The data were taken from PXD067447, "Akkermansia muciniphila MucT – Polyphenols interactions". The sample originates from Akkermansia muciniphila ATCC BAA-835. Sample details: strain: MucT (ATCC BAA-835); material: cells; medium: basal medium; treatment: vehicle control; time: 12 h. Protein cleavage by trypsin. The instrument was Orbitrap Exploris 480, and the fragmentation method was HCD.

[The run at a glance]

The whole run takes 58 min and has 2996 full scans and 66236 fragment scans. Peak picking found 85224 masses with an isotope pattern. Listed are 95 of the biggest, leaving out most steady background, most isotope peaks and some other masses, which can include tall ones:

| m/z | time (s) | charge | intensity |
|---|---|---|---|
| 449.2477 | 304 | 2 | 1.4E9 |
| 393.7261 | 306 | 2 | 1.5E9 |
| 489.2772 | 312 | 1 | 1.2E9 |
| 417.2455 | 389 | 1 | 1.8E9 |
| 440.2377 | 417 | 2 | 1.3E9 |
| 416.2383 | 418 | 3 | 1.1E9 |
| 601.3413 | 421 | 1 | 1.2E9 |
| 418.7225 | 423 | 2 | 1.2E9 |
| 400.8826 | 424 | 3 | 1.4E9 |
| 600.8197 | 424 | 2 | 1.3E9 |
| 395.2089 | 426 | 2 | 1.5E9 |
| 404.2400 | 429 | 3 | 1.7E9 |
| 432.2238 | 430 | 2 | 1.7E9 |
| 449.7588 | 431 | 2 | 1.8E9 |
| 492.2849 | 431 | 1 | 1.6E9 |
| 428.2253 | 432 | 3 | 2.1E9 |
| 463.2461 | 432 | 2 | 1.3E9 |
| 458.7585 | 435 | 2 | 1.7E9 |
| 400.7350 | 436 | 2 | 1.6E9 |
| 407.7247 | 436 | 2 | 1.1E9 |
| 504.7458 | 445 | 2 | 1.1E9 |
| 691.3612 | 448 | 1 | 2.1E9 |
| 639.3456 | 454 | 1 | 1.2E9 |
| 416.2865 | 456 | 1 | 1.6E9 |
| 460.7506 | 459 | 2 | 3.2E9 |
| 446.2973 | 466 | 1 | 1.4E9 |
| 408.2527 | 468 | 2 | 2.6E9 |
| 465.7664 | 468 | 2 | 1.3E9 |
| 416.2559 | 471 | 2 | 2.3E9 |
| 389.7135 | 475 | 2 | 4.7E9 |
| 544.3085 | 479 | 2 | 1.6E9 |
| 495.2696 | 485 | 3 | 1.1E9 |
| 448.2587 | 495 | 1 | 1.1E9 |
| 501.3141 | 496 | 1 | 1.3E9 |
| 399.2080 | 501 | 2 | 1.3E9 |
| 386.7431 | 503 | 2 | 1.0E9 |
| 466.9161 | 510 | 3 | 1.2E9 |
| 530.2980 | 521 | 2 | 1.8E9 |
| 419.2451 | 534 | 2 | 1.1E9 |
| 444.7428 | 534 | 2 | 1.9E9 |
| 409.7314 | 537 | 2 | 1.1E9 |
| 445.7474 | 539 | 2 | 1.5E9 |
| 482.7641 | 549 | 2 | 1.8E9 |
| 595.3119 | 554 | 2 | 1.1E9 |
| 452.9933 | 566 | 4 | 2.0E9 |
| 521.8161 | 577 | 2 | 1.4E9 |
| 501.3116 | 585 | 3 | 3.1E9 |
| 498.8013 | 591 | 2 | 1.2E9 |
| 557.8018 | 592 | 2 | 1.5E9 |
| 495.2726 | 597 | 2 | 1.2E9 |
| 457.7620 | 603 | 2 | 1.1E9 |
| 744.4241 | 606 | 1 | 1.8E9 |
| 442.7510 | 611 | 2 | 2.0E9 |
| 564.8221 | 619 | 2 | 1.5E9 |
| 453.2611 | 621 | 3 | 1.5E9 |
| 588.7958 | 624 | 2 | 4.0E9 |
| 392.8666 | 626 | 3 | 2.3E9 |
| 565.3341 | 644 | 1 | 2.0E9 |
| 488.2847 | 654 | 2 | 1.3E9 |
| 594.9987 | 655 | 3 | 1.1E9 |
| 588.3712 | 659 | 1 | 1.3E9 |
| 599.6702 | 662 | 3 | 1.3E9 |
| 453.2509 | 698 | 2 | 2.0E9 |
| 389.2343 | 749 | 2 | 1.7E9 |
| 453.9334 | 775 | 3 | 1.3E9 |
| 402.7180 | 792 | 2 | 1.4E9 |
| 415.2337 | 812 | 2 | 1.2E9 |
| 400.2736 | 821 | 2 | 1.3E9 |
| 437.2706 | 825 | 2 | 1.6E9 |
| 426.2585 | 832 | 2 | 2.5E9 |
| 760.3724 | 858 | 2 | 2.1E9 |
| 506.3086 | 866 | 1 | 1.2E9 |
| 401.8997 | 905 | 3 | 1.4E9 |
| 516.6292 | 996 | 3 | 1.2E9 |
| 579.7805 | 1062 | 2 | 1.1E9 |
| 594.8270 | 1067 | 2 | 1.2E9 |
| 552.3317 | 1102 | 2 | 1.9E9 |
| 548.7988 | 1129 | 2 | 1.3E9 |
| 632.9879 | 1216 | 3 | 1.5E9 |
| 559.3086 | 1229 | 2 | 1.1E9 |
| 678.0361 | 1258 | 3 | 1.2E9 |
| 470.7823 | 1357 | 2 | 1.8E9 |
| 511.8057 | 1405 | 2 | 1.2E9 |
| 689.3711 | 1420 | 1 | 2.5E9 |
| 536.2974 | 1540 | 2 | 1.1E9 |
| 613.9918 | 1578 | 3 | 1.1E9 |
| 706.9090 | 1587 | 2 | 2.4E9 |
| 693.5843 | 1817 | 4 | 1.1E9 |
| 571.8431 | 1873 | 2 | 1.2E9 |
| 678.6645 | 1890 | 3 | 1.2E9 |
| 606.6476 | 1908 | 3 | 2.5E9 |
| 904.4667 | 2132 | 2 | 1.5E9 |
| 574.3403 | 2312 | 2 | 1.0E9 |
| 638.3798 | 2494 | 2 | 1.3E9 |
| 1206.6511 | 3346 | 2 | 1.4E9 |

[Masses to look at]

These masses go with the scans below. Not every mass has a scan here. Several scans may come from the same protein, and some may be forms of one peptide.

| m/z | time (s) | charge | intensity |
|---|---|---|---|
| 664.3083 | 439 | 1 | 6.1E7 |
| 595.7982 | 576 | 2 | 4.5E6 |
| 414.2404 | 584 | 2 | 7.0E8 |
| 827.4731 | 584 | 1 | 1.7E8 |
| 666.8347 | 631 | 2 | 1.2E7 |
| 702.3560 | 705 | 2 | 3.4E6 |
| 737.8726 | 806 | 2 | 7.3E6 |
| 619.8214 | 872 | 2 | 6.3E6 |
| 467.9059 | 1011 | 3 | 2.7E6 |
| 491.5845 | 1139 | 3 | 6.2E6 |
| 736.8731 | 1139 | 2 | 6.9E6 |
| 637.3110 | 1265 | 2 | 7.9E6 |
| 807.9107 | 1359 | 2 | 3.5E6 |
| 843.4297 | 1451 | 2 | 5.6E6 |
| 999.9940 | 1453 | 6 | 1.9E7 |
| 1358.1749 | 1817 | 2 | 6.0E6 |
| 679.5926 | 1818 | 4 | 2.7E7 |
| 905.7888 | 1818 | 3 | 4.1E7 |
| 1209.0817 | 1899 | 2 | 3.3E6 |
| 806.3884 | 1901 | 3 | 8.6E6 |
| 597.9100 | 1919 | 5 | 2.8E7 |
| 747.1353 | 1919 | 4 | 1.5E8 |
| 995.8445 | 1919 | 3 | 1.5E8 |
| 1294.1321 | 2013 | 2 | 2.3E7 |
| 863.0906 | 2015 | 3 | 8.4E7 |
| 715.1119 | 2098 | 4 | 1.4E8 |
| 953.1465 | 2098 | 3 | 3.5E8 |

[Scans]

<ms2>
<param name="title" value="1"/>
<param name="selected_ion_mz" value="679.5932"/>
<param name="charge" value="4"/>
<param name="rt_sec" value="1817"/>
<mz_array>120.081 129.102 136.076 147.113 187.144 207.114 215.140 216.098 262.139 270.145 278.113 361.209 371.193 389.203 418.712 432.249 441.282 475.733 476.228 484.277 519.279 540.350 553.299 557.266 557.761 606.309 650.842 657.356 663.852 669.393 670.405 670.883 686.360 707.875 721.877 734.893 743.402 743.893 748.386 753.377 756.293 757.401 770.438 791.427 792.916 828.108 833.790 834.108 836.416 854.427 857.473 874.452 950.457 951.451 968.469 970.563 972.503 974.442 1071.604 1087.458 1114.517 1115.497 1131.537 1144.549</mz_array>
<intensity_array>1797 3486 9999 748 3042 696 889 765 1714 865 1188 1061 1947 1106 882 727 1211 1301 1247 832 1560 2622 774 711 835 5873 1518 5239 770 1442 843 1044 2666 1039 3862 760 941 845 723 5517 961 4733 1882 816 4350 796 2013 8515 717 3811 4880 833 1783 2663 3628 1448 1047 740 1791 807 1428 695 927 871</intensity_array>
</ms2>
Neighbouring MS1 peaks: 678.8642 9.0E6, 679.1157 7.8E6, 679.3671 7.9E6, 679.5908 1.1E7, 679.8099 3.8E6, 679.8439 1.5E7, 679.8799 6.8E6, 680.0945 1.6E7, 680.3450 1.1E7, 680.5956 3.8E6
Ranked matches:
1. KVAAAVETSDKEAAAAAYNTFSSAVDK (confident)
Fragment assignments: 120.08 -> imm(F); 129.10 -> y1-H2O; 136.08 -> imm(Y); 147.11 -> y1; 216.10 -> int. NT; 262.14 -> y2; 278.11 -> int. YN; 361.21 -> y3; 371.19 -> int. AAVE; 418.71 -> y8-H2O++; 432.25 -> y4; 441.28 -> b5; 475.73 -> y9-H2O++; 476.23 -> y9-NH3++; 519.28 -> y5; 540.35 -> b6; 557.27 -> y10-H2O++; 557.76 -> y10-NH3++; 606.31 -> y6; 650.84 -> b13++; 669.39 -> b7; 686.36 -> b14++; 721.88 -> b15++; 748.39 -> b16-H2O++; 753.38 -> y7; 757.40 -> b16++; 770.44 -> b8; 792.92 -> b17++; 836.42 -> y8-H2O; 854.43 -> y8; 857.47 -> b9; 874.45 -> b18++; 950.46 -> y9-H2O; 951.45 -> y9-NH3; 968.47 -> y9; 972.50 -> b10; 1131.54 -> y10

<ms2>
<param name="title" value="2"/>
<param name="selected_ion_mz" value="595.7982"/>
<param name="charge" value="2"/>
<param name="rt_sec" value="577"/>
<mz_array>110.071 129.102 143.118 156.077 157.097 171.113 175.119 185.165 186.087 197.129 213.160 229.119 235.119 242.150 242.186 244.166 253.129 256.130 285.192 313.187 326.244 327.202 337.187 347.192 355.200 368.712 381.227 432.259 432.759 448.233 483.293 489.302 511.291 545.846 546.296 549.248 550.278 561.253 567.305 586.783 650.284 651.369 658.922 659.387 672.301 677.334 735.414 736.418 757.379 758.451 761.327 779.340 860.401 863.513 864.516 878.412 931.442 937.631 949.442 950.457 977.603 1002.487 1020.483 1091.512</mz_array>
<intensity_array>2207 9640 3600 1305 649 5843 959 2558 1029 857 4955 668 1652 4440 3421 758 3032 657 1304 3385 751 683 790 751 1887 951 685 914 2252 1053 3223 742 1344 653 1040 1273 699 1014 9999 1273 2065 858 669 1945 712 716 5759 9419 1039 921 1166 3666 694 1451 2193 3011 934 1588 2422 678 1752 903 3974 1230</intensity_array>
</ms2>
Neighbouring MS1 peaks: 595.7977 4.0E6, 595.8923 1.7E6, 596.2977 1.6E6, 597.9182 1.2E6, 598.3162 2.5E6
Ranked matches:
1. VAAAVETSDKEA (confident)
Fragment assignments: 143.12 -> a2; 171.11 -> b2; 242.15 -> b3; 285.19 -> a4; 313.19 -> b4; 347.19 -> y3; 549.25 -> y5; 761.33 -> y7-H2O; 779.34 -> y7; 860.40 -> y8-H2O; 878.41 -> y8; 931.44 -> y9-H2O; 949.44 -> y9; 1020.48 -> y10; 1091.51 -> y11

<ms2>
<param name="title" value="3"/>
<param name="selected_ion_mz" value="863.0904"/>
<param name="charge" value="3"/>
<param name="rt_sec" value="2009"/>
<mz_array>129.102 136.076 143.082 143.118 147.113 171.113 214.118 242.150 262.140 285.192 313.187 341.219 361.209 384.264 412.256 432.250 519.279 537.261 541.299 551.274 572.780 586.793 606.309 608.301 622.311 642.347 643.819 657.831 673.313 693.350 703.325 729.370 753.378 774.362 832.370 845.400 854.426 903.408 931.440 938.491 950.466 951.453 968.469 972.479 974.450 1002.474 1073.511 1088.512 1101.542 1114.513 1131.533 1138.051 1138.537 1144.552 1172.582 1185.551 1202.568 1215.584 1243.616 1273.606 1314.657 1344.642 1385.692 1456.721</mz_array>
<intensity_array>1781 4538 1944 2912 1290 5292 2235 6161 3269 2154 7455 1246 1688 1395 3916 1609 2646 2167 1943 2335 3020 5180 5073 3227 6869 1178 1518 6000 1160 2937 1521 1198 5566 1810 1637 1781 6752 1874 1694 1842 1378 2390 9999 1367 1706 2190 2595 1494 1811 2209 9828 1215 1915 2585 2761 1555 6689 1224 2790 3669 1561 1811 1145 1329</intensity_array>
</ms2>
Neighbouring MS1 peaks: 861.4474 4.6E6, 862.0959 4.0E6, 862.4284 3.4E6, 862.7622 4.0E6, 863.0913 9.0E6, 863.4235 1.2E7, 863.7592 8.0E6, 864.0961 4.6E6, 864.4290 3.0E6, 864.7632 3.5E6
Compared with scan 1, this peptide measures about 128.09 Da lighter. Recurring here: scan 1's y2, y3, y5, y6, y7, y8, y9 and y10. Shifted by that mass, divided by the ion's charge: scan 1's b5 to 313.19 (b4 here), b6 to 412.26 (b5 here), b7 to 541.30 (b6 here), b8 to 642.35 (b7 here), b13++ to 586.79 (b12++ here).
Ranked matches:
1. VAAAVETSDKEAAAAAYNTFSSAVDK (confident)
Fragment assignments: 129.10 -> y1-H2O; 136.08 -> imm(Y); 143.08 -> int. AA; 143.12 -> a2; 147.11 -> y1; 171.11 -> b2; 214.12 -> int. AAA; 242.15 -> b3; 262.14 -> y2; 285.19 -> a4; 313.19 -> b4; 361.21 -> y3; 412.26 -> b5; 519.28 -> y5; 541.30 -> b6; 551.27 -> b11++; 586.79 -> b12++; 606.31 -> y6; 622.31 -> b13++; 642.35 -> b7; 657.83 -> b14++; 693.35 -> b15++; 753.38 -> y7; 854.43 -> y8; 950.47 -> y9-H2O; 968.47 -> y9; 1088.51 -> y21++; 1101.54 -> b11; 1114.51 -> y10-NH3; 1131.53 -> y10; 1172.58 -> b12; 1185.55 -> y11-NH3; 1202.57 -> y11; 1243.62 -> b13; 1273.61 -> y12; 1314.66 -> b14; 1344.64 -> y13; 1385.69 -> b15; 1456.72 -> b16

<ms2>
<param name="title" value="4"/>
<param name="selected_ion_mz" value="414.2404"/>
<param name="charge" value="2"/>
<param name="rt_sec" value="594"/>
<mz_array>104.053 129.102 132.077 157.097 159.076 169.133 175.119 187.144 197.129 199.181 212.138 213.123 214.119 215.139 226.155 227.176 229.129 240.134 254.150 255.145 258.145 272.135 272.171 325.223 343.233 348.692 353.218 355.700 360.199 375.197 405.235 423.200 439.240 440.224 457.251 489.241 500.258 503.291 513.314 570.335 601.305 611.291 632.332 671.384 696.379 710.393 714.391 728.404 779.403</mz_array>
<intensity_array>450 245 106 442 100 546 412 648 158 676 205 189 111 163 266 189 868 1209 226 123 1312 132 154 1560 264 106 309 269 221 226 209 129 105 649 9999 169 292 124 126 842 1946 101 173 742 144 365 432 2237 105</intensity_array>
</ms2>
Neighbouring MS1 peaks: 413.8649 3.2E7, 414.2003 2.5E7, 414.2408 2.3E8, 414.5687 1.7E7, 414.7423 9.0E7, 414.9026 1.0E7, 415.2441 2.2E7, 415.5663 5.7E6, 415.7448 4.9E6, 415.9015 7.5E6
Ranked matches:
1. VGTIPANR (confident)
Fragment assignments: 129.10 -> a2; 157.10 -> b2; 159.08 -> int. GT; 175.12 -> y1; 187.14 -> int. TI-CO; 197.13 -> int. TI-H2O; 215.14 -> int. TI; 229.13 -> y4++; 240.13 -> b3-H2O; 258.15 -> b3; 272.14 -> y2-NH3; 353.22 -> b4-H2O; 355.70 -> y7-H2O++; 360.20 -> y3; 405.24 -> p-H2O++; 439.24 -> y4-H2O; 440.22 -> y4-NH3; 457.25 -> y4; 570.34 -> y5; 671.38 -> y6; 710.39 -> y7-H2O; 728.40 -> y7
Probable second peptide in the scan: MNQSFEKAER, 3+, precursor 413.86. Ions: 375.20 -> y3; 503.29 -> y4; 632.33 -> y5; 779.40 -> y6

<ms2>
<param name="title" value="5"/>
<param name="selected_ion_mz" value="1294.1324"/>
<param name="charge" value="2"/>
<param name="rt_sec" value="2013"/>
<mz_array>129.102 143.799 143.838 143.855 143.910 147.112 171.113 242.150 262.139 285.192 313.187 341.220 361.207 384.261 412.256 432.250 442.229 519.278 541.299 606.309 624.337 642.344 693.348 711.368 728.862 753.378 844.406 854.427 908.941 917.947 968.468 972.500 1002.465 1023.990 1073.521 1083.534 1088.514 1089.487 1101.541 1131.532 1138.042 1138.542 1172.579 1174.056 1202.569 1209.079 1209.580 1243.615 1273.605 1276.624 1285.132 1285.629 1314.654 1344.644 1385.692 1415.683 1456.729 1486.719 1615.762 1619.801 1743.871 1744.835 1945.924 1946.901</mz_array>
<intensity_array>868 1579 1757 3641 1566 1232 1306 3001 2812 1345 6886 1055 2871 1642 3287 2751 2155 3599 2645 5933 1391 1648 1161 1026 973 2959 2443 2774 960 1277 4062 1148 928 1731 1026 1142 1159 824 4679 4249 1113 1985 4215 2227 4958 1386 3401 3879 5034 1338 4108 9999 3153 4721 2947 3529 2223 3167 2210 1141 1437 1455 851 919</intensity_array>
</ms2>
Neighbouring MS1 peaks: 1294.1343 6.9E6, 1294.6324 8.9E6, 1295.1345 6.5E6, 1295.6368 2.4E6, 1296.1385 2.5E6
Same neutral mass as scan 3, in a different charge state and at about the same time. The peaks in common include that scan's y7, y8, y9, y10, y11, y12, y13 and y21++.
Ranked matches:
1. VAAAVETSDKEAAAAAYNTFSSAVDK (confident)
Fragment assignments: 129.10 -> y1-H2O; 147.11 -> y1; 171.11 -> b2; 242.15 -> b3; 262.14 -> y2; 285.19 -> a4; 313.19 -> b4; 361.21 -> y3; 384.26 -> a5; 412.26 -> b5; 432.25 -> y4; 519.28 -> y5; 541.30 -> b6; 606.31 -> y6; 624.34 -> b7-H2O; 642.34 -> b7; 693.35 -> b15++; 711.37 -> b8-H2O; 728.86 -> b16++; 753.38 -> y7; 844.41 -> b9; 854.43 -> y8; 908.94 -> b19-H2O++; 917.95 -> b19++; 968.47 -> y9; 972.50 -> b10; 1023.99 -> y20++; 1083.53 -> b11-H2O; 1088.51 -> y21++; 1101.54 -> b11; 1131.53 -> y10; 1138.04 -> y22++; 1138.54 -> y22++ isotope; 1172.58 -> b12; 1202.57 -> y11; 1209.08 -> y24++; 1209.58 -> y24++ isotope; 1243.62 -> b13; 1273.61 -> y12; 1285.13 -> p-H2O++; 1285.63 -> p-H2O++ isotope; 1314.65 -> b14; 1344.64 -> y13; 1385.69 -> b15; 1415.68 -> y14; 1456.73 -> b16; 1486.72 -> y15; 1615.76 -> y16; 1619.80 -> b17; 1945.92 -> y19

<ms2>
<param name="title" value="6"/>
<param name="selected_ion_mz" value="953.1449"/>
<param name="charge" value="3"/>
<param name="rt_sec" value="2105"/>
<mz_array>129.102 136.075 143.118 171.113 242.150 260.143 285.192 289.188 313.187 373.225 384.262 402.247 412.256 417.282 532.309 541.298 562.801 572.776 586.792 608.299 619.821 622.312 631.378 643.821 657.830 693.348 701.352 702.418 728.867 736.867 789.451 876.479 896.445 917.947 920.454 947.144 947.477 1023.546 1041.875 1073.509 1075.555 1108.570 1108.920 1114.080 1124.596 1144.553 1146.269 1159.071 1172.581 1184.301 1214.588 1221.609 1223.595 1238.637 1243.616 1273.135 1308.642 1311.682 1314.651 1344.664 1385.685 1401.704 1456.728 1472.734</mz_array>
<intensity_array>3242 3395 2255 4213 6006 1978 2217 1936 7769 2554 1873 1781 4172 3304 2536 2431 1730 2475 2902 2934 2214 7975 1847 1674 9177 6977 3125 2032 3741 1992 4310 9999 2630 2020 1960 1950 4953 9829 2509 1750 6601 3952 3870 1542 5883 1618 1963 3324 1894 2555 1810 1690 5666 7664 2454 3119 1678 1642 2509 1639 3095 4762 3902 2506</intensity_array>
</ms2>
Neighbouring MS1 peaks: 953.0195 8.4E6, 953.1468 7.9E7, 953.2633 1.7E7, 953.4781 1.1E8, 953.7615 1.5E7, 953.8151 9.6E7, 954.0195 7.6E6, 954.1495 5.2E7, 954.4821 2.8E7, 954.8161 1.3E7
Relative to scan 5, the neutral mass is about 270.16 Da heavier. Recurring here: that scan's b12, b13, b14, b15, b15++, b16, b16++ and b19++. Moved by the same mass: that scan's y1 to 417.28 (y4 here), y2 to 532.31 (y5 here), y3 to 631.38 (y6 here), y4 to 702.42 (y7 here), y5 to 789.45 (y8 here).
Ranked matches:
1. VAAAVETSDKEAAAAAYNTFSSAVDKAAK (confident)
Fragment assignments: 129.10 -> y1-H2O; 136.08 -> imm(Y); 143.12 -> a2; 171.11 -> b2; 242.15 -> b3; 285.19 -> a4; 289.19 -> y3; 313.19 -> b4; 384.26 -> a5; 412.26 -> b5; 417.28 -> y4; 532.31 -> y5; 541.30 -> b6; 562.80 -> y11++; 586.79 -> b12++; 619.82 -> y12++; 622.31 -> b13++; 631.38 -> y6; 657.83 -> b14++; 693.35 -> b15++; 701.35 -> y13++; 702.42 -> y7; 728.87 -> b16++; 736.87 -> y14++; 789.45 -> y8; 876.48 -> y9; 896.45 -> y27+++; 917.95 -> b19++; 947.14 -> p-H2O+++; 947.48 -> p-NH3+++; 1023.55 -> y10; 1124.60 -> y11; 1159.07 -> y23++; 1172.58 -> b12; 1214.59 -> y24-H2O++; 1221.61 -> y12-NH3; 1223.60 -> y24++; 1238.64 -> y12; 1243.62 -> b13; 1273.14 -> y25++; 1308.64 -> y26++; 1314.65 -> b14; 1385.69 -> b15; 1401.70 -> y13; 1456.73 -> b16; 1472.73 -> y14

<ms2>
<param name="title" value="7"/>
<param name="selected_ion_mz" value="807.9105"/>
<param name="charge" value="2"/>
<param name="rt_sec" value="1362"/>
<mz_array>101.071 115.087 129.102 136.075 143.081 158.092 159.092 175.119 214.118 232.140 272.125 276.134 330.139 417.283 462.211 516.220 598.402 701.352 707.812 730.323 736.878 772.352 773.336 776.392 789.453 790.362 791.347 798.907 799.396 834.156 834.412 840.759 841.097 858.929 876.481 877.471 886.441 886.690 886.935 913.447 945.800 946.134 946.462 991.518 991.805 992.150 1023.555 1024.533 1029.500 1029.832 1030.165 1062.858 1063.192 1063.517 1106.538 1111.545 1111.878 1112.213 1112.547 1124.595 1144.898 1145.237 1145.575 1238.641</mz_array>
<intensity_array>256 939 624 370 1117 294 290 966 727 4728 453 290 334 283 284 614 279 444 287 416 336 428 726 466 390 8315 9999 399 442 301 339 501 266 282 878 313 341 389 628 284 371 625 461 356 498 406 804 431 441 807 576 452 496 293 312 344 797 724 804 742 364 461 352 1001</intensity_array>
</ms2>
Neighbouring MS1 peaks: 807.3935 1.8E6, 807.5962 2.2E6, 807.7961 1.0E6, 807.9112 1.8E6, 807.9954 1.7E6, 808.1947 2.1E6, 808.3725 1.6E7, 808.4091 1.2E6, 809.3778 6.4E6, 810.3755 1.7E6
Against scan 6, this peptide measures about 1242.61 Da lighter. Recurring here: that scan's y4, y8, y9, y10, y11, y12, y13++ and y14++. Moved by the same mass: scan 6's b15 to 143.08 (b2 here), b16 to 214.12 (b3 here).
Ranked matches:
1. AAAYNTFSSAVDKAAK (confident)
Fragment assignments: 115.09 -> a2; 129.10 -> y1-H2O; 136.08 -> imm(Y); 143.08 -> b2; 214.12 -> b3; 417.28 -> y4; 701.35 -> y13++; 736.88 -> y14++; 789.45 -> y8; 798.91 -> p-H2O++; 799.40 -> p-NH3++; 876.48 -> y9; 1023.56 -> y10; 1124.60 -> y11; 1238.64 -> y12

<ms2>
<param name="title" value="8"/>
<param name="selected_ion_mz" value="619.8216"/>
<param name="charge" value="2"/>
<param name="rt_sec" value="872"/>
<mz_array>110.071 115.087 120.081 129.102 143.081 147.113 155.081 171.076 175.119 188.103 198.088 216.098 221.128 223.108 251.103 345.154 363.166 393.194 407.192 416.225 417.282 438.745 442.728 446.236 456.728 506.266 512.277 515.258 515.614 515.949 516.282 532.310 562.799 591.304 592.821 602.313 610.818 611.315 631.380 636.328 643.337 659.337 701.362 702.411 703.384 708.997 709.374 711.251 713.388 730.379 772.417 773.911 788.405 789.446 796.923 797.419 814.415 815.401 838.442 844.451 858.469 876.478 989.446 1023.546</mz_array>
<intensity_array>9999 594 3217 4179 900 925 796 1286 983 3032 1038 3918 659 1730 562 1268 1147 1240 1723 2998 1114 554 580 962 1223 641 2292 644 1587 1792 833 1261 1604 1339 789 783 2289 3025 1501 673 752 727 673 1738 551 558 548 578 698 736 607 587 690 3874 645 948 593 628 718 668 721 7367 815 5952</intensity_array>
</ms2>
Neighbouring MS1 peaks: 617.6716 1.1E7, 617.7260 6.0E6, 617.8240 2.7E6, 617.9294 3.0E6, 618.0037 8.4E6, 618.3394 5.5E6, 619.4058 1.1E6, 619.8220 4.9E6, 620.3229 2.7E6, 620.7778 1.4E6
Relative to scan 7, this peptide measures about 376.18 Da lighter. Recurring here: scan 7's y4, y8, y9 and y10.
Ranked matches:
1. NTFSSAVDKAAK (confident)
Fragment assignments: 115.09 -> int. AA-CO; 120.08 -> imm(F); 129.10 -> y1-H2O; 143.08 -> int. AA; 147.11 -> y1; 188.10 -> a2; 198.09 -> b2-H2O; 216.10 -> b2; 345.15 -> b3-H2O; 363.17 -> b3; 417.28 -> y4; 438.75 -> y9++; 512.28 -> y10++; 532.31 -> y5; 562.80 -> y11++; 610.82 -> p-H2O++; 611.32 -> p-H2O++ isotope; 631.38 -> y6; 702.41 -> y7; 772.42 -> y8-NH3; 789.45 -> y8; 858.47 -> y9-H2O; 876.48 -> y9; 1023.55 -> y10

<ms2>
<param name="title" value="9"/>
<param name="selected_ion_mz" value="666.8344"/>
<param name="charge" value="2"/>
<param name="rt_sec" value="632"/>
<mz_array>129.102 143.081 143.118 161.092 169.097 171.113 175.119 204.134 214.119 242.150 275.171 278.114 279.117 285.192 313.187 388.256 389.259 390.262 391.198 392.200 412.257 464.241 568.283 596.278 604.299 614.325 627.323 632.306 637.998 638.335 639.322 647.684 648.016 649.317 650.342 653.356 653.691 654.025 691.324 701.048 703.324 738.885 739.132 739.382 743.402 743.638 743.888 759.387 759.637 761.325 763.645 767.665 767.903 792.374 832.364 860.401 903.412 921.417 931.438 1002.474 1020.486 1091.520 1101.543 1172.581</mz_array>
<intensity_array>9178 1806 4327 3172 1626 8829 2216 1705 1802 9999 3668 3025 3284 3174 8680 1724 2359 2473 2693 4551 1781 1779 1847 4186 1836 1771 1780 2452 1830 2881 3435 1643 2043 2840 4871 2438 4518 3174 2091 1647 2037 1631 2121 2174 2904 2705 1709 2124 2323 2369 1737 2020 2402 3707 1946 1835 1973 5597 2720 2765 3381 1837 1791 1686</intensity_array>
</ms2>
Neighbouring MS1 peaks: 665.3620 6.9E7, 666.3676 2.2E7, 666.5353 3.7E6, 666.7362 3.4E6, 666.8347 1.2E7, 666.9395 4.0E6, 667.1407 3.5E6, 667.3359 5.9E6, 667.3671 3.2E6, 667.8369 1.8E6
Relative to scan 2, the neutral mass is about 142.07 Da heavier. Shared peaks include that scan's b2, b3 and b4. Shifted by that mass: that scan's y5 to 691.32 (y7 here), y7 to 921.42 (y9 here), y8 to 1020.49 (y10 here), y9 to 1091.52 (y11 here).
Ranked matches:
1. VAAAVETSDKEAAA (confident)
Fragment assignments: 143.08 -> y2-H2O; 143.12 -> a2; 161.09 -> y2; 171.11 -> b2; 214.12 -> y3-H2O; 242.15 -> b3; 285.19 -> a4; 313.19 -> b4; 412.26 -> b5; 604.30 -> y6; 691.32 -> y7; 792.37 -> y8; 903.41 -> y9-H2O; 921.42 -> y9; 1002.47 -> y10-H2O; 1020.49 -> y10; 1091.52 -> y11; 1101.54 -> b11; 1172.58 -> b12

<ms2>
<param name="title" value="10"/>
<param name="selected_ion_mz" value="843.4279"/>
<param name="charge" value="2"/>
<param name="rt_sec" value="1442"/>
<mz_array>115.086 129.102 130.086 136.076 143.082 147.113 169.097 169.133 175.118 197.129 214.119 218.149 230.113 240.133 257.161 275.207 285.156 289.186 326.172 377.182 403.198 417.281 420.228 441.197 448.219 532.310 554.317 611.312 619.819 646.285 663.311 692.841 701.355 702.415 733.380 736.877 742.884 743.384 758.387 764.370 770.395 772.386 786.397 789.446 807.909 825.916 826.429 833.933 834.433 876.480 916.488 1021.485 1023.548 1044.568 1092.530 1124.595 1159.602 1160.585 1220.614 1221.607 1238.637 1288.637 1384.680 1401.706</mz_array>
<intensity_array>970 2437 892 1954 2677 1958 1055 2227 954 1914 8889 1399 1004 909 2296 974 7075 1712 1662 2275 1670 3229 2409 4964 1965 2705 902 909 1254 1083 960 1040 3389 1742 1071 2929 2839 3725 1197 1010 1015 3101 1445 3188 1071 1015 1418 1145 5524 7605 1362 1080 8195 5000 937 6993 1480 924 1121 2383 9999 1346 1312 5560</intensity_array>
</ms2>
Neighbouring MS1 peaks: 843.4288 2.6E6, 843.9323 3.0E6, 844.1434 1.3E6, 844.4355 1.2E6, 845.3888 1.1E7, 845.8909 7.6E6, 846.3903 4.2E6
Compared with scan 7, the neutral mass is about 71.03 Da heavier. Shared peaks include that scan's y4, y8, y9, y10, y11, y12, y13++ and y14++.
Ranked matches:
1. AAAAYNTFSSAVDKAAK (confident)
Fragment assignments: 115.09 -> a2; 129.10 -> y1-H2O; 130.09 -> y1-NH3; 136.08 -> imm(Y); 143.08 -> b2; 147.11 -> y1; 214.12 -> b3; 218.15 -> y2; 257.16 -> a4; 285.16 -> b4; 289.19 -> y3; 377.18 -> int. AAAY; 417.28 -> y4; 448.22 -> b5; 532.31 -> y5; 611.31 -> y12-NH3++; 619.82 -> y12++; 646.29 -> b7-NH3; 663.31 -> b7; 692.84 -> y13-NH3++; 701.36 -> y13++; 702.42 -> y7; 736.88 -> y14++; 772.39 -> y15++; 789.45 -> y8; 807.91 -> y16++; 876.48 -> y9; 1023.55 -> y10; 1124.60 -> y11; 1221.61 -> y12-NH3; 1238.64 -> y12; 1384.68 -> y13-NH3; 1401.71 -> y13

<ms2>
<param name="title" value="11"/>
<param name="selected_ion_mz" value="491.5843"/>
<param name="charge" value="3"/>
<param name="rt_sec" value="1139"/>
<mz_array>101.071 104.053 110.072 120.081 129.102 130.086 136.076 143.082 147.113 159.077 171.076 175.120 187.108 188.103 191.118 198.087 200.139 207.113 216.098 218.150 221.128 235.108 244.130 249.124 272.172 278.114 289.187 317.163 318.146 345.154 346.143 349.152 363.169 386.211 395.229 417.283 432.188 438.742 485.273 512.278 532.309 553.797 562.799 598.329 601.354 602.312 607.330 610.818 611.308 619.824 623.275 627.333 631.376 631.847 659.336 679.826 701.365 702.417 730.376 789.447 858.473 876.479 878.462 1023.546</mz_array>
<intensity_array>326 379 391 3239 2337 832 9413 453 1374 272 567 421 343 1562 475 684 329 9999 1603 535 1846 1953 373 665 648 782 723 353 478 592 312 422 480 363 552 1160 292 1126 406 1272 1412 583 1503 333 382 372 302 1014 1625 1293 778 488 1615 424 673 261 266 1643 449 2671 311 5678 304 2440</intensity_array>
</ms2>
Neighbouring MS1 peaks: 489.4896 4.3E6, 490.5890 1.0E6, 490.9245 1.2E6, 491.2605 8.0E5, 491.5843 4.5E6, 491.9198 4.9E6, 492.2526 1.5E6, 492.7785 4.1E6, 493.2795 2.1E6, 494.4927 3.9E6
Relative to scan 7, the neutral mass is about 142.08 Da lighter. The peaks in common include that scan's y4, y8, y9 and y10.
Ranked matches:
1. AYNTFSSAVDKAAK (confident)
Fragment assignments: 120.08 -> imm(F); 129.10 -> y1-H2O; 130.09 -> y1-NH3; 136.08 -> imm(Y); 143.08 -> int. AA; 147.11 -> y1; 159.08 -> int. SA; 188.10 -> int. NT-CO; 198.09 -> int. NT-H2O; 200.14 -> y2-H2O; 207.11 -> a2; 216.10 -> int. NT; 218.15 -> y2; 221.13 -> int. TF-CO; 235.11 -> b2; 244.13 -> int. DK; 249.12 -> int. TF; 278.11 -> int. YN; 289.19 -> y3; 345.15 -> int. NTF-H2O; 349.15 -> b3; 363.17 -> int. NTF; 395.23 -> y8++; 417.28 -> y4; 432.19 -> b4-H2O; 438.74 -> y9++; 512.28 -> y10++; 532.31 -> y5; 553.80 -> y11-H2O++; 562.80 -> y11++; 610.82 -> y12-H2O++; 611.31 -> y12-NH3++; 619.82 -> y12++; 631.38 -> y6; 702.42 -> y7; 789.45 -> y8; 858.47 -> y9-H2O; 876.48 -> y9; 1023.55 -> y10

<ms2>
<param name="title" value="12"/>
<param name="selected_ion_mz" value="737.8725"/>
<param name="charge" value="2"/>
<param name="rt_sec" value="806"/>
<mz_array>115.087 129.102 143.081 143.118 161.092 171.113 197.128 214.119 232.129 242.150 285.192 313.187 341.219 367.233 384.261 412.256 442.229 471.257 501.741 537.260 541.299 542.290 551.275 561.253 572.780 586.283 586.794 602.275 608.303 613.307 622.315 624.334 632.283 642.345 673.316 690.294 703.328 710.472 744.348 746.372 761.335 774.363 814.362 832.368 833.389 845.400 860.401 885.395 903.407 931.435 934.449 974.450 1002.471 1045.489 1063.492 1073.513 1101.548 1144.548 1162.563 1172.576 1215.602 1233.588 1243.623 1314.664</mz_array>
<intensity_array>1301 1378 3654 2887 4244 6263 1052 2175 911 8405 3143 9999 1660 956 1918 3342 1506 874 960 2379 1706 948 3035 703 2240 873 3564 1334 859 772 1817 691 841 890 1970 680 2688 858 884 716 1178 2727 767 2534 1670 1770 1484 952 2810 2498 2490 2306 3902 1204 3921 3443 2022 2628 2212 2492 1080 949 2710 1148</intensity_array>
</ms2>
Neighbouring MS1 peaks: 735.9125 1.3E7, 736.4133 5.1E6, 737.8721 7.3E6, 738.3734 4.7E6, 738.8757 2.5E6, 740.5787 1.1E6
Compared with scan 9, this peptide measures about 142.08 Da heavier. Shared peaks include scan 9's b2, b3, b4, b5, b11, b12 and y2. Moved by the same mass: scan 9's y6 to 746.37 (y8 here), y7 to 833.39 (y9 here), y8 to 934.45 (y10 here), y9 to 1063.49 (y11 here), y10 to 1162.56 (y12 here).
Ranked matches:
1. VAAAVETSDKEAAAAA (confident)
Fragment assignments: 143.08 -> y2-H2O; 143.12 -> a2; 161.09 -> y2; 171.11 -> b2; 214.12 -> y3-H2O; 232.13 -> y3; 242.15 -> b3; 285.19 -> a4; 313.19 -> b4; 384.26 -> a5; 412.26 -> b5; 541.30 -> b6; 551.28 -> b11++; 572.78 -> y12-H2O++; 586.79 -> b12++; 608.30 -> y13-H2O++; 613.31 -> b13-H2O++; 622.32 -> b13++; 624.33 -> b7-H2O; 642.35 -> b7; 746.37 -> y8; 833.39 -> y9; 934.45 -> y10; 1045.49 -> y11-H2O; 1063.49 -> y11; 1101.55 -> b11; 1144.55 -> y12-H2O; 1162.56 -> y12; 1172.58 -> b12; 1215.60 -> y13-H2O; 1233.59 -> y13; 1243.62 -> b13; 1314.66 -> b14

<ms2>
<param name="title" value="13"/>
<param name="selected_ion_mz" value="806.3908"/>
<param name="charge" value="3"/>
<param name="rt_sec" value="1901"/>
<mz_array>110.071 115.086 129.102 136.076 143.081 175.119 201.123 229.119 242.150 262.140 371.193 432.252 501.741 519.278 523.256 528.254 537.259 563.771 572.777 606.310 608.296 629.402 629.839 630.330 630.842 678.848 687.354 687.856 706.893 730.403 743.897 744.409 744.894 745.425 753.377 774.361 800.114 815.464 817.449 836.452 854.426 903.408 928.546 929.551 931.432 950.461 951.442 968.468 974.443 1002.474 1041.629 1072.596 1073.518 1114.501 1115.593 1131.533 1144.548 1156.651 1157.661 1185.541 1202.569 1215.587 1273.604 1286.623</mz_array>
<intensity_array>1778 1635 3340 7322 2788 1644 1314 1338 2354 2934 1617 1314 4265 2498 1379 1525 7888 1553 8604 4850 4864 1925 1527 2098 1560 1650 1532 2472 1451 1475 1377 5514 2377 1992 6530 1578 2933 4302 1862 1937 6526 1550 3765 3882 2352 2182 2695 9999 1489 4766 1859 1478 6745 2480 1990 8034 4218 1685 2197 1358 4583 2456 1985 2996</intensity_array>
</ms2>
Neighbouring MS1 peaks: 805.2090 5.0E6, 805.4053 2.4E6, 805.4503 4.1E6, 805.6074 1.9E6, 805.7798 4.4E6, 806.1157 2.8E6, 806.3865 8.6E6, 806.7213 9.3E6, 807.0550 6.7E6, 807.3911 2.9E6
Relative to scan 3, this peptide measures about 170.10 Da lighter. The peaks in common include that scan's y5, y6, y7, y8, y9, y10, y11 and y12. Moved by the same mass, divided by the ion's charge: that scan's b5 to 242.15 (b3 here), b6 to 371.19 (b4 here), b11 to 931.43 (b9 here), b12 to 1002.47 (b10 here), b12++ to 501.74 (b10++ here).
Ranked matches:
1. AAVETSDKEAAAAAYNTFSSAVDK (confident)
Fragment assignments: 115.09 -> a2; 129.10 -> y1-H2O; 136.08 -> imm(Y); 143.08 -> b2; 201.12 -> int. VE-CO; 229.12 -> int. VE; 242.15 -> b3; 262.14 -> y2; 371.19 -> b4; 501.74 -> b10++; 519.28 -> y5; 528.25 -> b11-H2O++; 537.26 -> b11++; 563.77 -> b12-H2O++; 572.78 -> b12++; 606.31 -> y6; 608.30 -> b13++; 753.38 -> y7; 854.43 -> y8; 931.43 -> b9; 950.46 -> y9-H2O; 951.44 -> y9-NH3; 968.47 -> y9; 1002.47 -> b10; 1073.52 -> b11; 1114.50 -> y10-NH3; 1131.53 -> y10; 1144.55 -> b12; 1185.54 -> y11-NH3; 1202.57 -> y11; 1215.59 -> b13; 1273.60 -> y12; 1286.62 -> b14

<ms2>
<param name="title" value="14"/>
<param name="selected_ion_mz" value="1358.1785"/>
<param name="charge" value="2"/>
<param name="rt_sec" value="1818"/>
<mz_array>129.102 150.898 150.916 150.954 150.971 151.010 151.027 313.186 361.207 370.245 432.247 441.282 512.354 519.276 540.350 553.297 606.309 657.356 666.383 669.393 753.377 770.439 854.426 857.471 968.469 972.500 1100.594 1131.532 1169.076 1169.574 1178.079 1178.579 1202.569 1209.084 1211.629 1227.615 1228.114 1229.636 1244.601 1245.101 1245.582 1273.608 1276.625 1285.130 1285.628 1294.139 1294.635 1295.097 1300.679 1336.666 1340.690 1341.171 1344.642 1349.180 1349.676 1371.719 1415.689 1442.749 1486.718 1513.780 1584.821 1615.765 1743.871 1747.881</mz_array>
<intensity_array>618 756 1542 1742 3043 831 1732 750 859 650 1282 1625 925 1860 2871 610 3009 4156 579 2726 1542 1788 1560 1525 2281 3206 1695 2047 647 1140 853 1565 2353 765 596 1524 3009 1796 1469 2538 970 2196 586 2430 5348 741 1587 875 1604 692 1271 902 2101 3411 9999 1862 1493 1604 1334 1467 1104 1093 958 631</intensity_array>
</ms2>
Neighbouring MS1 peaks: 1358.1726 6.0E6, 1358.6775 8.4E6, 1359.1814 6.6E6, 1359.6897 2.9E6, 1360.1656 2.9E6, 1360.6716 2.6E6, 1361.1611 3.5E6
Same neutral mass as scan 1, in a different charge state and at about the same time. Recurring here: that scan's y3, y4, y5, y6, y7, y8, y9 and y10.
Ranked matches:
1. KVAAAVETSDKEAAAAAYNTFSSAVDK (confident)
Fragment assignments: 129.10 -> y1-H2O; 313.19 -> int. VAAA; 361.21 -> y3; 370.25 -> b4; 432.25 -> y4; 441.28 -> b5; 512.35 -> a6; 519.28 -> y5; 540.35 -> b6; 606.31 -> y6; 669.39 -> b7; 753.38 -> y7; 770.44 -> b8; 854.43 -> y8; 857.47 -> b9; 968.47 -> y9; 972.50 -> b10; 1100.59 -> b11; 1131.53 -> y10; 1169.08 -> b24-H2O++; 1169.57 -> b24-NH3++; 1178.08 -> b24++; 1178.58 -> b24++ isotope; 1202.57 -> y11; 1209.08 -> y24++; 1211.63 -> b12-H2O; 1227.62 -> b25++; 1228.11 -> b25++ isotope; 1229.64 -> b12; 1244.60 -> y25++; 1245.10 -> y25++ isotope; 1273.61 -> y12; 1276.63 -> b26-NH3++; 1285.13 -> b26++; 1285.63 -> y26-NH3++; 1294.14 -> y26++; 1294.64 -> y26++ isotope; 1300.68 -> b13; 1344.64 -> y13; 1349.18 -> p-H2O++; 1349.68 -> p-NH3++; 1371.72 -> b14; 1415.69 -> y14; 1442.75 -> b15; 1486.72 -> y15; 1513.78 -> b16; 1584.82 -> b17; 1615.77 -> y16; 1743.87 -> y17; 1747.88 -> b18

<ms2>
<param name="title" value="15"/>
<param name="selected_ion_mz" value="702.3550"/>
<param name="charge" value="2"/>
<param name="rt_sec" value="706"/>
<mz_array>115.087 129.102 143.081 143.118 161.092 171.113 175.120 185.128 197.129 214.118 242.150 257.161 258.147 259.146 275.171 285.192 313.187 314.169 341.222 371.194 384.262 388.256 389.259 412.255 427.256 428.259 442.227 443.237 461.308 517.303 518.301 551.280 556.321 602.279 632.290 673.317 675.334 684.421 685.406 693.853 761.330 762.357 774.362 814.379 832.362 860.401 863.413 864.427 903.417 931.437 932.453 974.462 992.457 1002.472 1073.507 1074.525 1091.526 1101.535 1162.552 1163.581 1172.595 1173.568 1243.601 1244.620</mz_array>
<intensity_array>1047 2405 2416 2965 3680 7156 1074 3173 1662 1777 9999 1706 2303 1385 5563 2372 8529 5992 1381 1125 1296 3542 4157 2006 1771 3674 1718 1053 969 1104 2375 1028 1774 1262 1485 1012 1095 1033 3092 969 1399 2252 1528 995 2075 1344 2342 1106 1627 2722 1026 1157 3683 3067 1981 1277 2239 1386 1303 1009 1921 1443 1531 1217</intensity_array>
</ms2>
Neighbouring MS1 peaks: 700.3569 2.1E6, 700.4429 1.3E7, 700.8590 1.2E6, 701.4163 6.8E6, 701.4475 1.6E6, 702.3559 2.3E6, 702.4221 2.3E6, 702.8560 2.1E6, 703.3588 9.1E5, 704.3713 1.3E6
Against scan 12, this peptide measures about 71.03 Da lighter. Recurring here: scan 12's b3, b4, b5, b11, b11++, b12, b13 and y2. Shifted by that mass: that scan's y8 to 675.33 (y7 here), y9 to 762.36 (y8 here), y10 to 863.41 (y9 here), y11 to 992.46 (y10 here), y12 to 1091.53 (y11 here).
Ranked matches:
1. VAAAVETSDKEAAAA (confident)
Fragment assignments: 143.08 -> y2-H2O; 143.12 -> a2; 161.09 -> y2; 171.11 -> b2; 214.12 -> y3-H2O; 242.15 -> b3; 285.19 -> a4; 313.19 -> b4; 371.19 -> int. AAVE; 384.26 -> a5; 412.26 -> b5; 551.28 -> b11++; 675.33 -> y7; 693.85 -> p-NH3++; 762.36 -> y8; 863.41 -> y9; 974.46 -> y10-H2O; 992.46 -> y10; 1073.51 -> y11-H2O; 1091.53 -> y11; 1101.54 -> b11; 1162.55 -> y12; 1172.60 -> b12; 1243.60 -> b13

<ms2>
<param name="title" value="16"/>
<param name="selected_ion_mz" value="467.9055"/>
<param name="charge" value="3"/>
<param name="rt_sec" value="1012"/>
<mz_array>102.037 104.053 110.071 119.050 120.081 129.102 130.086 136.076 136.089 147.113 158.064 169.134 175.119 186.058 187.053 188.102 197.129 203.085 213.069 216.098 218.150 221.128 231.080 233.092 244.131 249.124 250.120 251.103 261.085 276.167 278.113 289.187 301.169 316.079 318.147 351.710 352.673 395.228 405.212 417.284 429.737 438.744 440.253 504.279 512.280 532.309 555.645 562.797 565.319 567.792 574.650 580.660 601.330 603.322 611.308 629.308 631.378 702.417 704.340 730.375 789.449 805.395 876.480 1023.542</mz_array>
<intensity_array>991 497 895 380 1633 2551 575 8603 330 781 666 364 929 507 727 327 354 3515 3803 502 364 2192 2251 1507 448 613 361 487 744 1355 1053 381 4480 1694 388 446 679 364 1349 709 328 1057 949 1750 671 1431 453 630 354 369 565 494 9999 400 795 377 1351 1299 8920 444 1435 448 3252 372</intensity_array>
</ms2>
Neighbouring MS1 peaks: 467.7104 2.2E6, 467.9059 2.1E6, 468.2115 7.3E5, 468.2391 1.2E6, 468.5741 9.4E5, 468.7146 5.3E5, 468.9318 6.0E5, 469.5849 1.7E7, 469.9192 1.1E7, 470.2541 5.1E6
Against scan 11, the neutral mass is about 71.04 Da lighter. Shared peaks include that scan's y7, y8, y8++, y9, y9++, y10, y10++ and y11++. Moved by the same mass: scan 11's b3 to 278.11 (b2 here).
Ranked matches:
1. YNTFSSAVDKAAK (confident)
Fragment assignments: 120.08 -> imm(F); 129.10 -> y1-H2O; 130.09 -> y1-NH3; 136.08 -> imm(Y); 147.11 -> y1; 218.15 -> y2; 250.12 -> a2; 261.09 -> b2-NH3; 278.11 -> b2; 289.19 -> y3; 351.71 -> y7++; 395.23 -> y8++; 417.28 -> y4; 429.74 -> y9-H2O++; 438.74 -> y9++; 512.28 -> y10++; 532.31 -> y5; 562.80 -> y11++; 611.31 -> y12-NH3++; 631.38 -> y6; 702.42 -> y7; 789.45 -> y8; 876.48 -> y9; 1023.54 -> y10

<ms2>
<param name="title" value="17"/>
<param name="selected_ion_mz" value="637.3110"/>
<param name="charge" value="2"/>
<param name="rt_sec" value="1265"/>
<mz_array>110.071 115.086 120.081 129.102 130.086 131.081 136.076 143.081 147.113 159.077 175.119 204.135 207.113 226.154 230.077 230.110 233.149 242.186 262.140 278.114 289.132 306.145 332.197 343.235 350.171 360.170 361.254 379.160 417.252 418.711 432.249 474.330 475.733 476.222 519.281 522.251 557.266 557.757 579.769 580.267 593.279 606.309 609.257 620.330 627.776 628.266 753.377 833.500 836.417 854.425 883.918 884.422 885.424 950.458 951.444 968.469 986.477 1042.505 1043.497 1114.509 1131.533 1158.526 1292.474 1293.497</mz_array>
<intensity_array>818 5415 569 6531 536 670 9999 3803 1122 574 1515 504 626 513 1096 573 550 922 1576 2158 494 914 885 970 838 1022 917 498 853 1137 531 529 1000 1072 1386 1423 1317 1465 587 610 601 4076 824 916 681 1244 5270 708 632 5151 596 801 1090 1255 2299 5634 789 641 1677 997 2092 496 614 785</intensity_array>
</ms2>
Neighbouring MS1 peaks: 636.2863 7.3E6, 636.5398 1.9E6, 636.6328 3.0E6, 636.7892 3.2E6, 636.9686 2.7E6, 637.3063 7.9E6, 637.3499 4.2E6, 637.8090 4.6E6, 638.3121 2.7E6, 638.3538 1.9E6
Relative to scan 13, the neutral mass is about 1143.54 Da lighter. Recurring here: that scan's b2, y2, y5, y6, y7, y8, y9 and y10.
Ranked matches:
1. AAYNTFSSAVDK (confident)
Fragment assignments: 115.09 -> a2; 120.08 -> imm(F); 129.10 -> y1-H2O; 130.09 -> y1-NH3; 131.08 -> int. SA-CO; 136.08 -> imm(Y); 143.08 -> b2; 147.11 -> y1; 159.08 -> int. SA; 262.14 -> y2; 278.11 -> int. YN; 306.15 -> b3; 379.16 -> int. YNT; 418.71 -> y8-H2O++; 432.25 -> y4; 475.73 -> y9-H2O++; 476.22 -> y9-NH3++; 519.28 -> y5; 557.27 -> y10-H2O++; 557.76 -> y10-NH3++; 593.28 -> y11-NH3++; 606.31 -> y6; 753.38 -> y7; 836.42 -> y8-H2O; 854.43 -> y8; 950.46 -> y9-H2O; 951.44 -> y9-NH3; 968.47 -> y9; 1114.51 -> y10-NH3; 1131.53 -> y10

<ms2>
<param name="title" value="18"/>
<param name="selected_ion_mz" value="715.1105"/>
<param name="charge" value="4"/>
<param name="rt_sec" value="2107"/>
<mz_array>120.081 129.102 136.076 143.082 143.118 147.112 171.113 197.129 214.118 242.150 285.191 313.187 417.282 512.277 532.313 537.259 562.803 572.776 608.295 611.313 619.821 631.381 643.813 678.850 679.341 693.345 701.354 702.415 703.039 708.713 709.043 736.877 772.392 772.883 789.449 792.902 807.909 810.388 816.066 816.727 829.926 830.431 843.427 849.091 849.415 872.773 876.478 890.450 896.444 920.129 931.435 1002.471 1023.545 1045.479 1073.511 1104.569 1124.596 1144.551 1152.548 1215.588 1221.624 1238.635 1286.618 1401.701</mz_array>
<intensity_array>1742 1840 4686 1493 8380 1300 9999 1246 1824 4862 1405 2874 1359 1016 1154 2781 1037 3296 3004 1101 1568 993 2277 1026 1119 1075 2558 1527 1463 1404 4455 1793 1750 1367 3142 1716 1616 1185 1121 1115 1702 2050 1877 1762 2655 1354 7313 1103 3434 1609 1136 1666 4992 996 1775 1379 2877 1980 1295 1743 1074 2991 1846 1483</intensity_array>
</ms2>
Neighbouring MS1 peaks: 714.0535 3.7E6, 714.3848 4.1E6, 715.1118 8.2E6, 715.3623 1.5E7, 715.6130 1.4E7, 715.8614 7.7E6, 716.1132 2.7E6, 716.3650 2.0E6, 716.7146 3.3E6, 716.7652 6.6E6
The same neutral mass as scan 6, in a different charge state and at about the same time. Shared peaks include that scan's y11, y11++, y12, y12++, y13, y13++, y14++ and y27+++.
Ranked matches:
1. VAAAVETSDKEAAAAAYNTFSSAVDKAAK (confident)
Fragment assignments: 120.08 -> imm(F); 129.10 -> y1-H2O; 136.08 -> imm(Y); 143.08 -> int. AA; 143.12 -> a2; 147.11 -> y1; 171.11 -> b2; 214.12 -> int. AAA; 242.15 -> b3; 285.19 -> a4; 313.19 -> b4; 417.28 -> y4; 512.28 -> y10++; 532.31 -> y5; 562.80 -> y11++; 611.31 -> y12-NH3++; 619.82 -> y12++; 631.38 -> y6; 693.35 -> b15++; 701.35 -> y13++; 702.42 -> y7; 736.88 -> y14++; 772.39 -> y15++; 789.45 -> y8; 807.91 -> y16++; 816.07 -> y24+++; 843.43 -> y17++; 849.09 -> y25+++; 872.77 -> y26+++; 876.48 -> y9; 896.44 -> y27+++; 920.13 -> y28+++; 1023.55 -> y10; 1124.60 -> y11; 1221.62 -> y12-NH3; 1238.64 -> y12; 1401.70 -> y13

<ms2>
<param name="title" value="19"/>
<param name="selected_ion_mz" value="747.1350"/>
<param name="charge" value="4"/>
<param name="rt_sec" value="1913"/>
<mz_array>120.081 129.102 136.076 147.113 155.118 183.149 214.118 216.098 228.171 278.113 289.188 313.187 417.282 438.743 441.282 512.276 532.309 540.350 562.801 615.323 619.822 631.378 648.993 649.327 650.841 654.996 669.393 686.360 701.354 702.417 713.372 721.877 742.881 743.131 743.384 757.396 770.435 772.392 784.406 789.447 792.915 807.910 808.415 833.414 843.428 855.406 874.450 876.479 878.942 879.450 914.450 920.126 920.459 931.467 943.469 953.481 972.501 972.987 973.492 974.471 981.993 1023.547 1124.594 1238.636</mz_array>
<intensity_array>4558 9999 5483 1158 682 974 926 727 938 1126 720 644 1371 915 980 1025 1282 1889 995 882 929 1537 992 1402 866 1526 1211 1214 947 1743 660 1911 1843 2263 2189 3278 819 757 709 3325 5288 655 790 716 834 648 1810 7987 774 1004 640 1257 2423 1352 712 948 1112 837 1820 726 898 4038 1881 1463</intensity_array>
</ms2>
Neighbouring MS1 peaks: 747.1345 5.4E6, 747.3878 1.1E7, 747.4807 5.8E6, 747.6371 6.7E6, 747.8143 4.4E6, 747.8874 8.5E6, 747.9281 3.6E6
Relative to scan 18, this peptide measures about 128.10 Da heavier. Shared peaks include that scan's y11++, y12, y12++, y13++, y15++, y16++, y17++ and y28+++. Shifted by that mass, divided by the ion's charge: scan 18's b4 to 441.28 (b5 here), b15++ to 757.40 (b16++ here).
Ranked matches:
1. KVAAAVETSDKEAAAAAYNTFSSAVDKAAK (confident)
Fragment assignments: 120.08 -> imm(F); 129.10 -> y1-H2O; 136.08 -> imm(Y); 147.11 -> y1; 214.12 -> int. AAA; 216.10 -> int. NT; 228.17 -> b2; 278.11 -> int. YN; 289.19 -> y3; 313.19 -> int. VAAA; 417.28 -> y4; 438.74 -> y9++; 441.28 -> b5; 512.28 -> y10++; 532.31 -> y5; 540.35 -> b6; 562.80 -> y11++; 615.32 -> b12++; 619.82 -> y12++; 631.38 -> y6; 650.84 -> b13++; 655.00 -> b20+++; 669.39 -> b7; 686.36 -> b14++; 701.35 -> y13++; 702.42 -> y7; 713.37 -> b15-NH3++; 721.88 -> b15++; 742.88 -> p-NH3++++; 743.13 -> p-NH3++++ isotope; 743.38 -> p-NH3++++ 2nd isotope; 757.40 -> b16++; 770.44 -> b8; 772.39 -> y15++; 784.41 -> b17-NH3++; 789.45 -> y8; 792.92 -> b17++; 807.91 -> y16++; 808.42 -> y16++ isotope; 843.43 -> y17++; 874.45 -> b18++; 876.48 -> y9; 878.94 -> y18++; 879.45 -> y18++ isotope; 920.13 -> y28+++; 920.46 -> y28+++ isotope; 931.47 -> b19++; 943.47 -> y19++; 972.50 -> b10; 972.99 -> b20-H2O++; 973.49 -> b20-H2O++ isotope; 981.99 -> b20++; 1023.55 -> y10; 1124.59 -> y11; 1238.64 -> y12

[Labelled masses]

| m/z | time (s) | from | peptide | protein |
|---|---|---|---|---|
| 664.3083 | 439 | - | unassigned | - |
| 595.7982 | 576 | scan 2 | VAAAVETSDKEA | rpsT |
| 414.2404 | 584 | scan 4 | VGTIPANR | rpsT |
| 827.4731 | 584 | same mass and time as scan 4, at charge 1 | VGTIPANR | rpsT |
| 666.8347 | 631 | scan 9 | VAAAVETSDKEAAA | rpsT |
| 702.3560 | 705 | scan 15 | VAAAVETSDKEAAAA | rpsT |
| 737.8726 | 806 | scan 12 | VAAAVETSDKEAAAAA | rpsT |
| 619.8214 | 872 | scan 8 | NTFSSAVDKAAK | rpsT |
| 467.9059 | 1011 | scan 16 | YNTFSSAVDKAAK | rpsT |
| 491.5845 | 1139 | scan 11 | AYNTFSSAVDKAAK | rpsT |
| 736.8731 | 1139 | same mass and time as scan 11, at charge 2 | AYNTFSSAVDKAAK | rpsT |
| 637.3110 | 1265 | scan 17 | AAYNTFSSAVDK | rpsT |
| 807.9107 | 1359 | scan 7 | AAAYNTFSSAVDKAAK | rpsT |
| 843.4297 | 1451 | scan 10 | AAAAYNTFSSAVDKAAK | rpsT |
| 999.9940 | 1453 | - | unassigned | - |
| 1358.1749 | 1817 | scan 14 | KVAAAVETSDKEAAAAAYNTFSSAVDK | rpsT |
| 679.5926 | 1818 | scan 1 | KVAAAVETSDKEAAAAAYNTFSSAVDK | rpsT |
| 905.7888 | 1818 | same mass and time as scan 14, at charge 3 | KVAAAVETSDKEAAAAAYNTFSSAVDK | rpsT |
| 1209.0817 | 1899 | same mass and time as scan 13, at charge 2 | AAVETSDKEAAAAAYNTFSSAVDK | rpsT |
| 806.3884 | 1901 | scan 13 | AAVETSDKEAAAAAYNTFSSAVDK | rpsT |
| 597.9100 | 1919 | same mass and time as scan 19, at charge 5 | KVAAAVETSDKEAAAAAYNTFSSAVDKAAK | rpsT |
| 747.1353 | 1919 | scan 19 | KVAAAVETSDKEAAAAAYNTFSSAVDKAAK | rpsT |
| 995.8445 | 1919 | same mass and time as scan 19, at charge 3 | KVAAAVETSDKEAAAAAYNTFSSAVDKAAK | rpsT |
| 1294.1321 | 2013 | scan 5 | VAAAVETSDKEAAAAAYNTFSSAVDK | rpsT |
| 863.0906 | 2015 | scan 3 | VAAAVETSDKEAAAAAYNTFSSAVDK | rpsT |
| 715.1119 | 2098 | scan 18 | VAAAVETSDKEAAAAAYNTFSSAVDKAAK | rpsT |
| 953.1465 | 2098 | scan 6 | VAAAVETSDKEAAAAAYNTFSSAVDKAAK | rpsT |

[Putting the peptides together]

- Scans 1, 2, 3, 4, 5, 6, 7, 8, 9, 10, 11, 12, 13, 14, 15, 16, 17, 18 and 19: 16 peptides of Small ribosomal subunit protein bS20 (rpsT, B2UM23). These scans cover residues 34-71 of its 87 residues.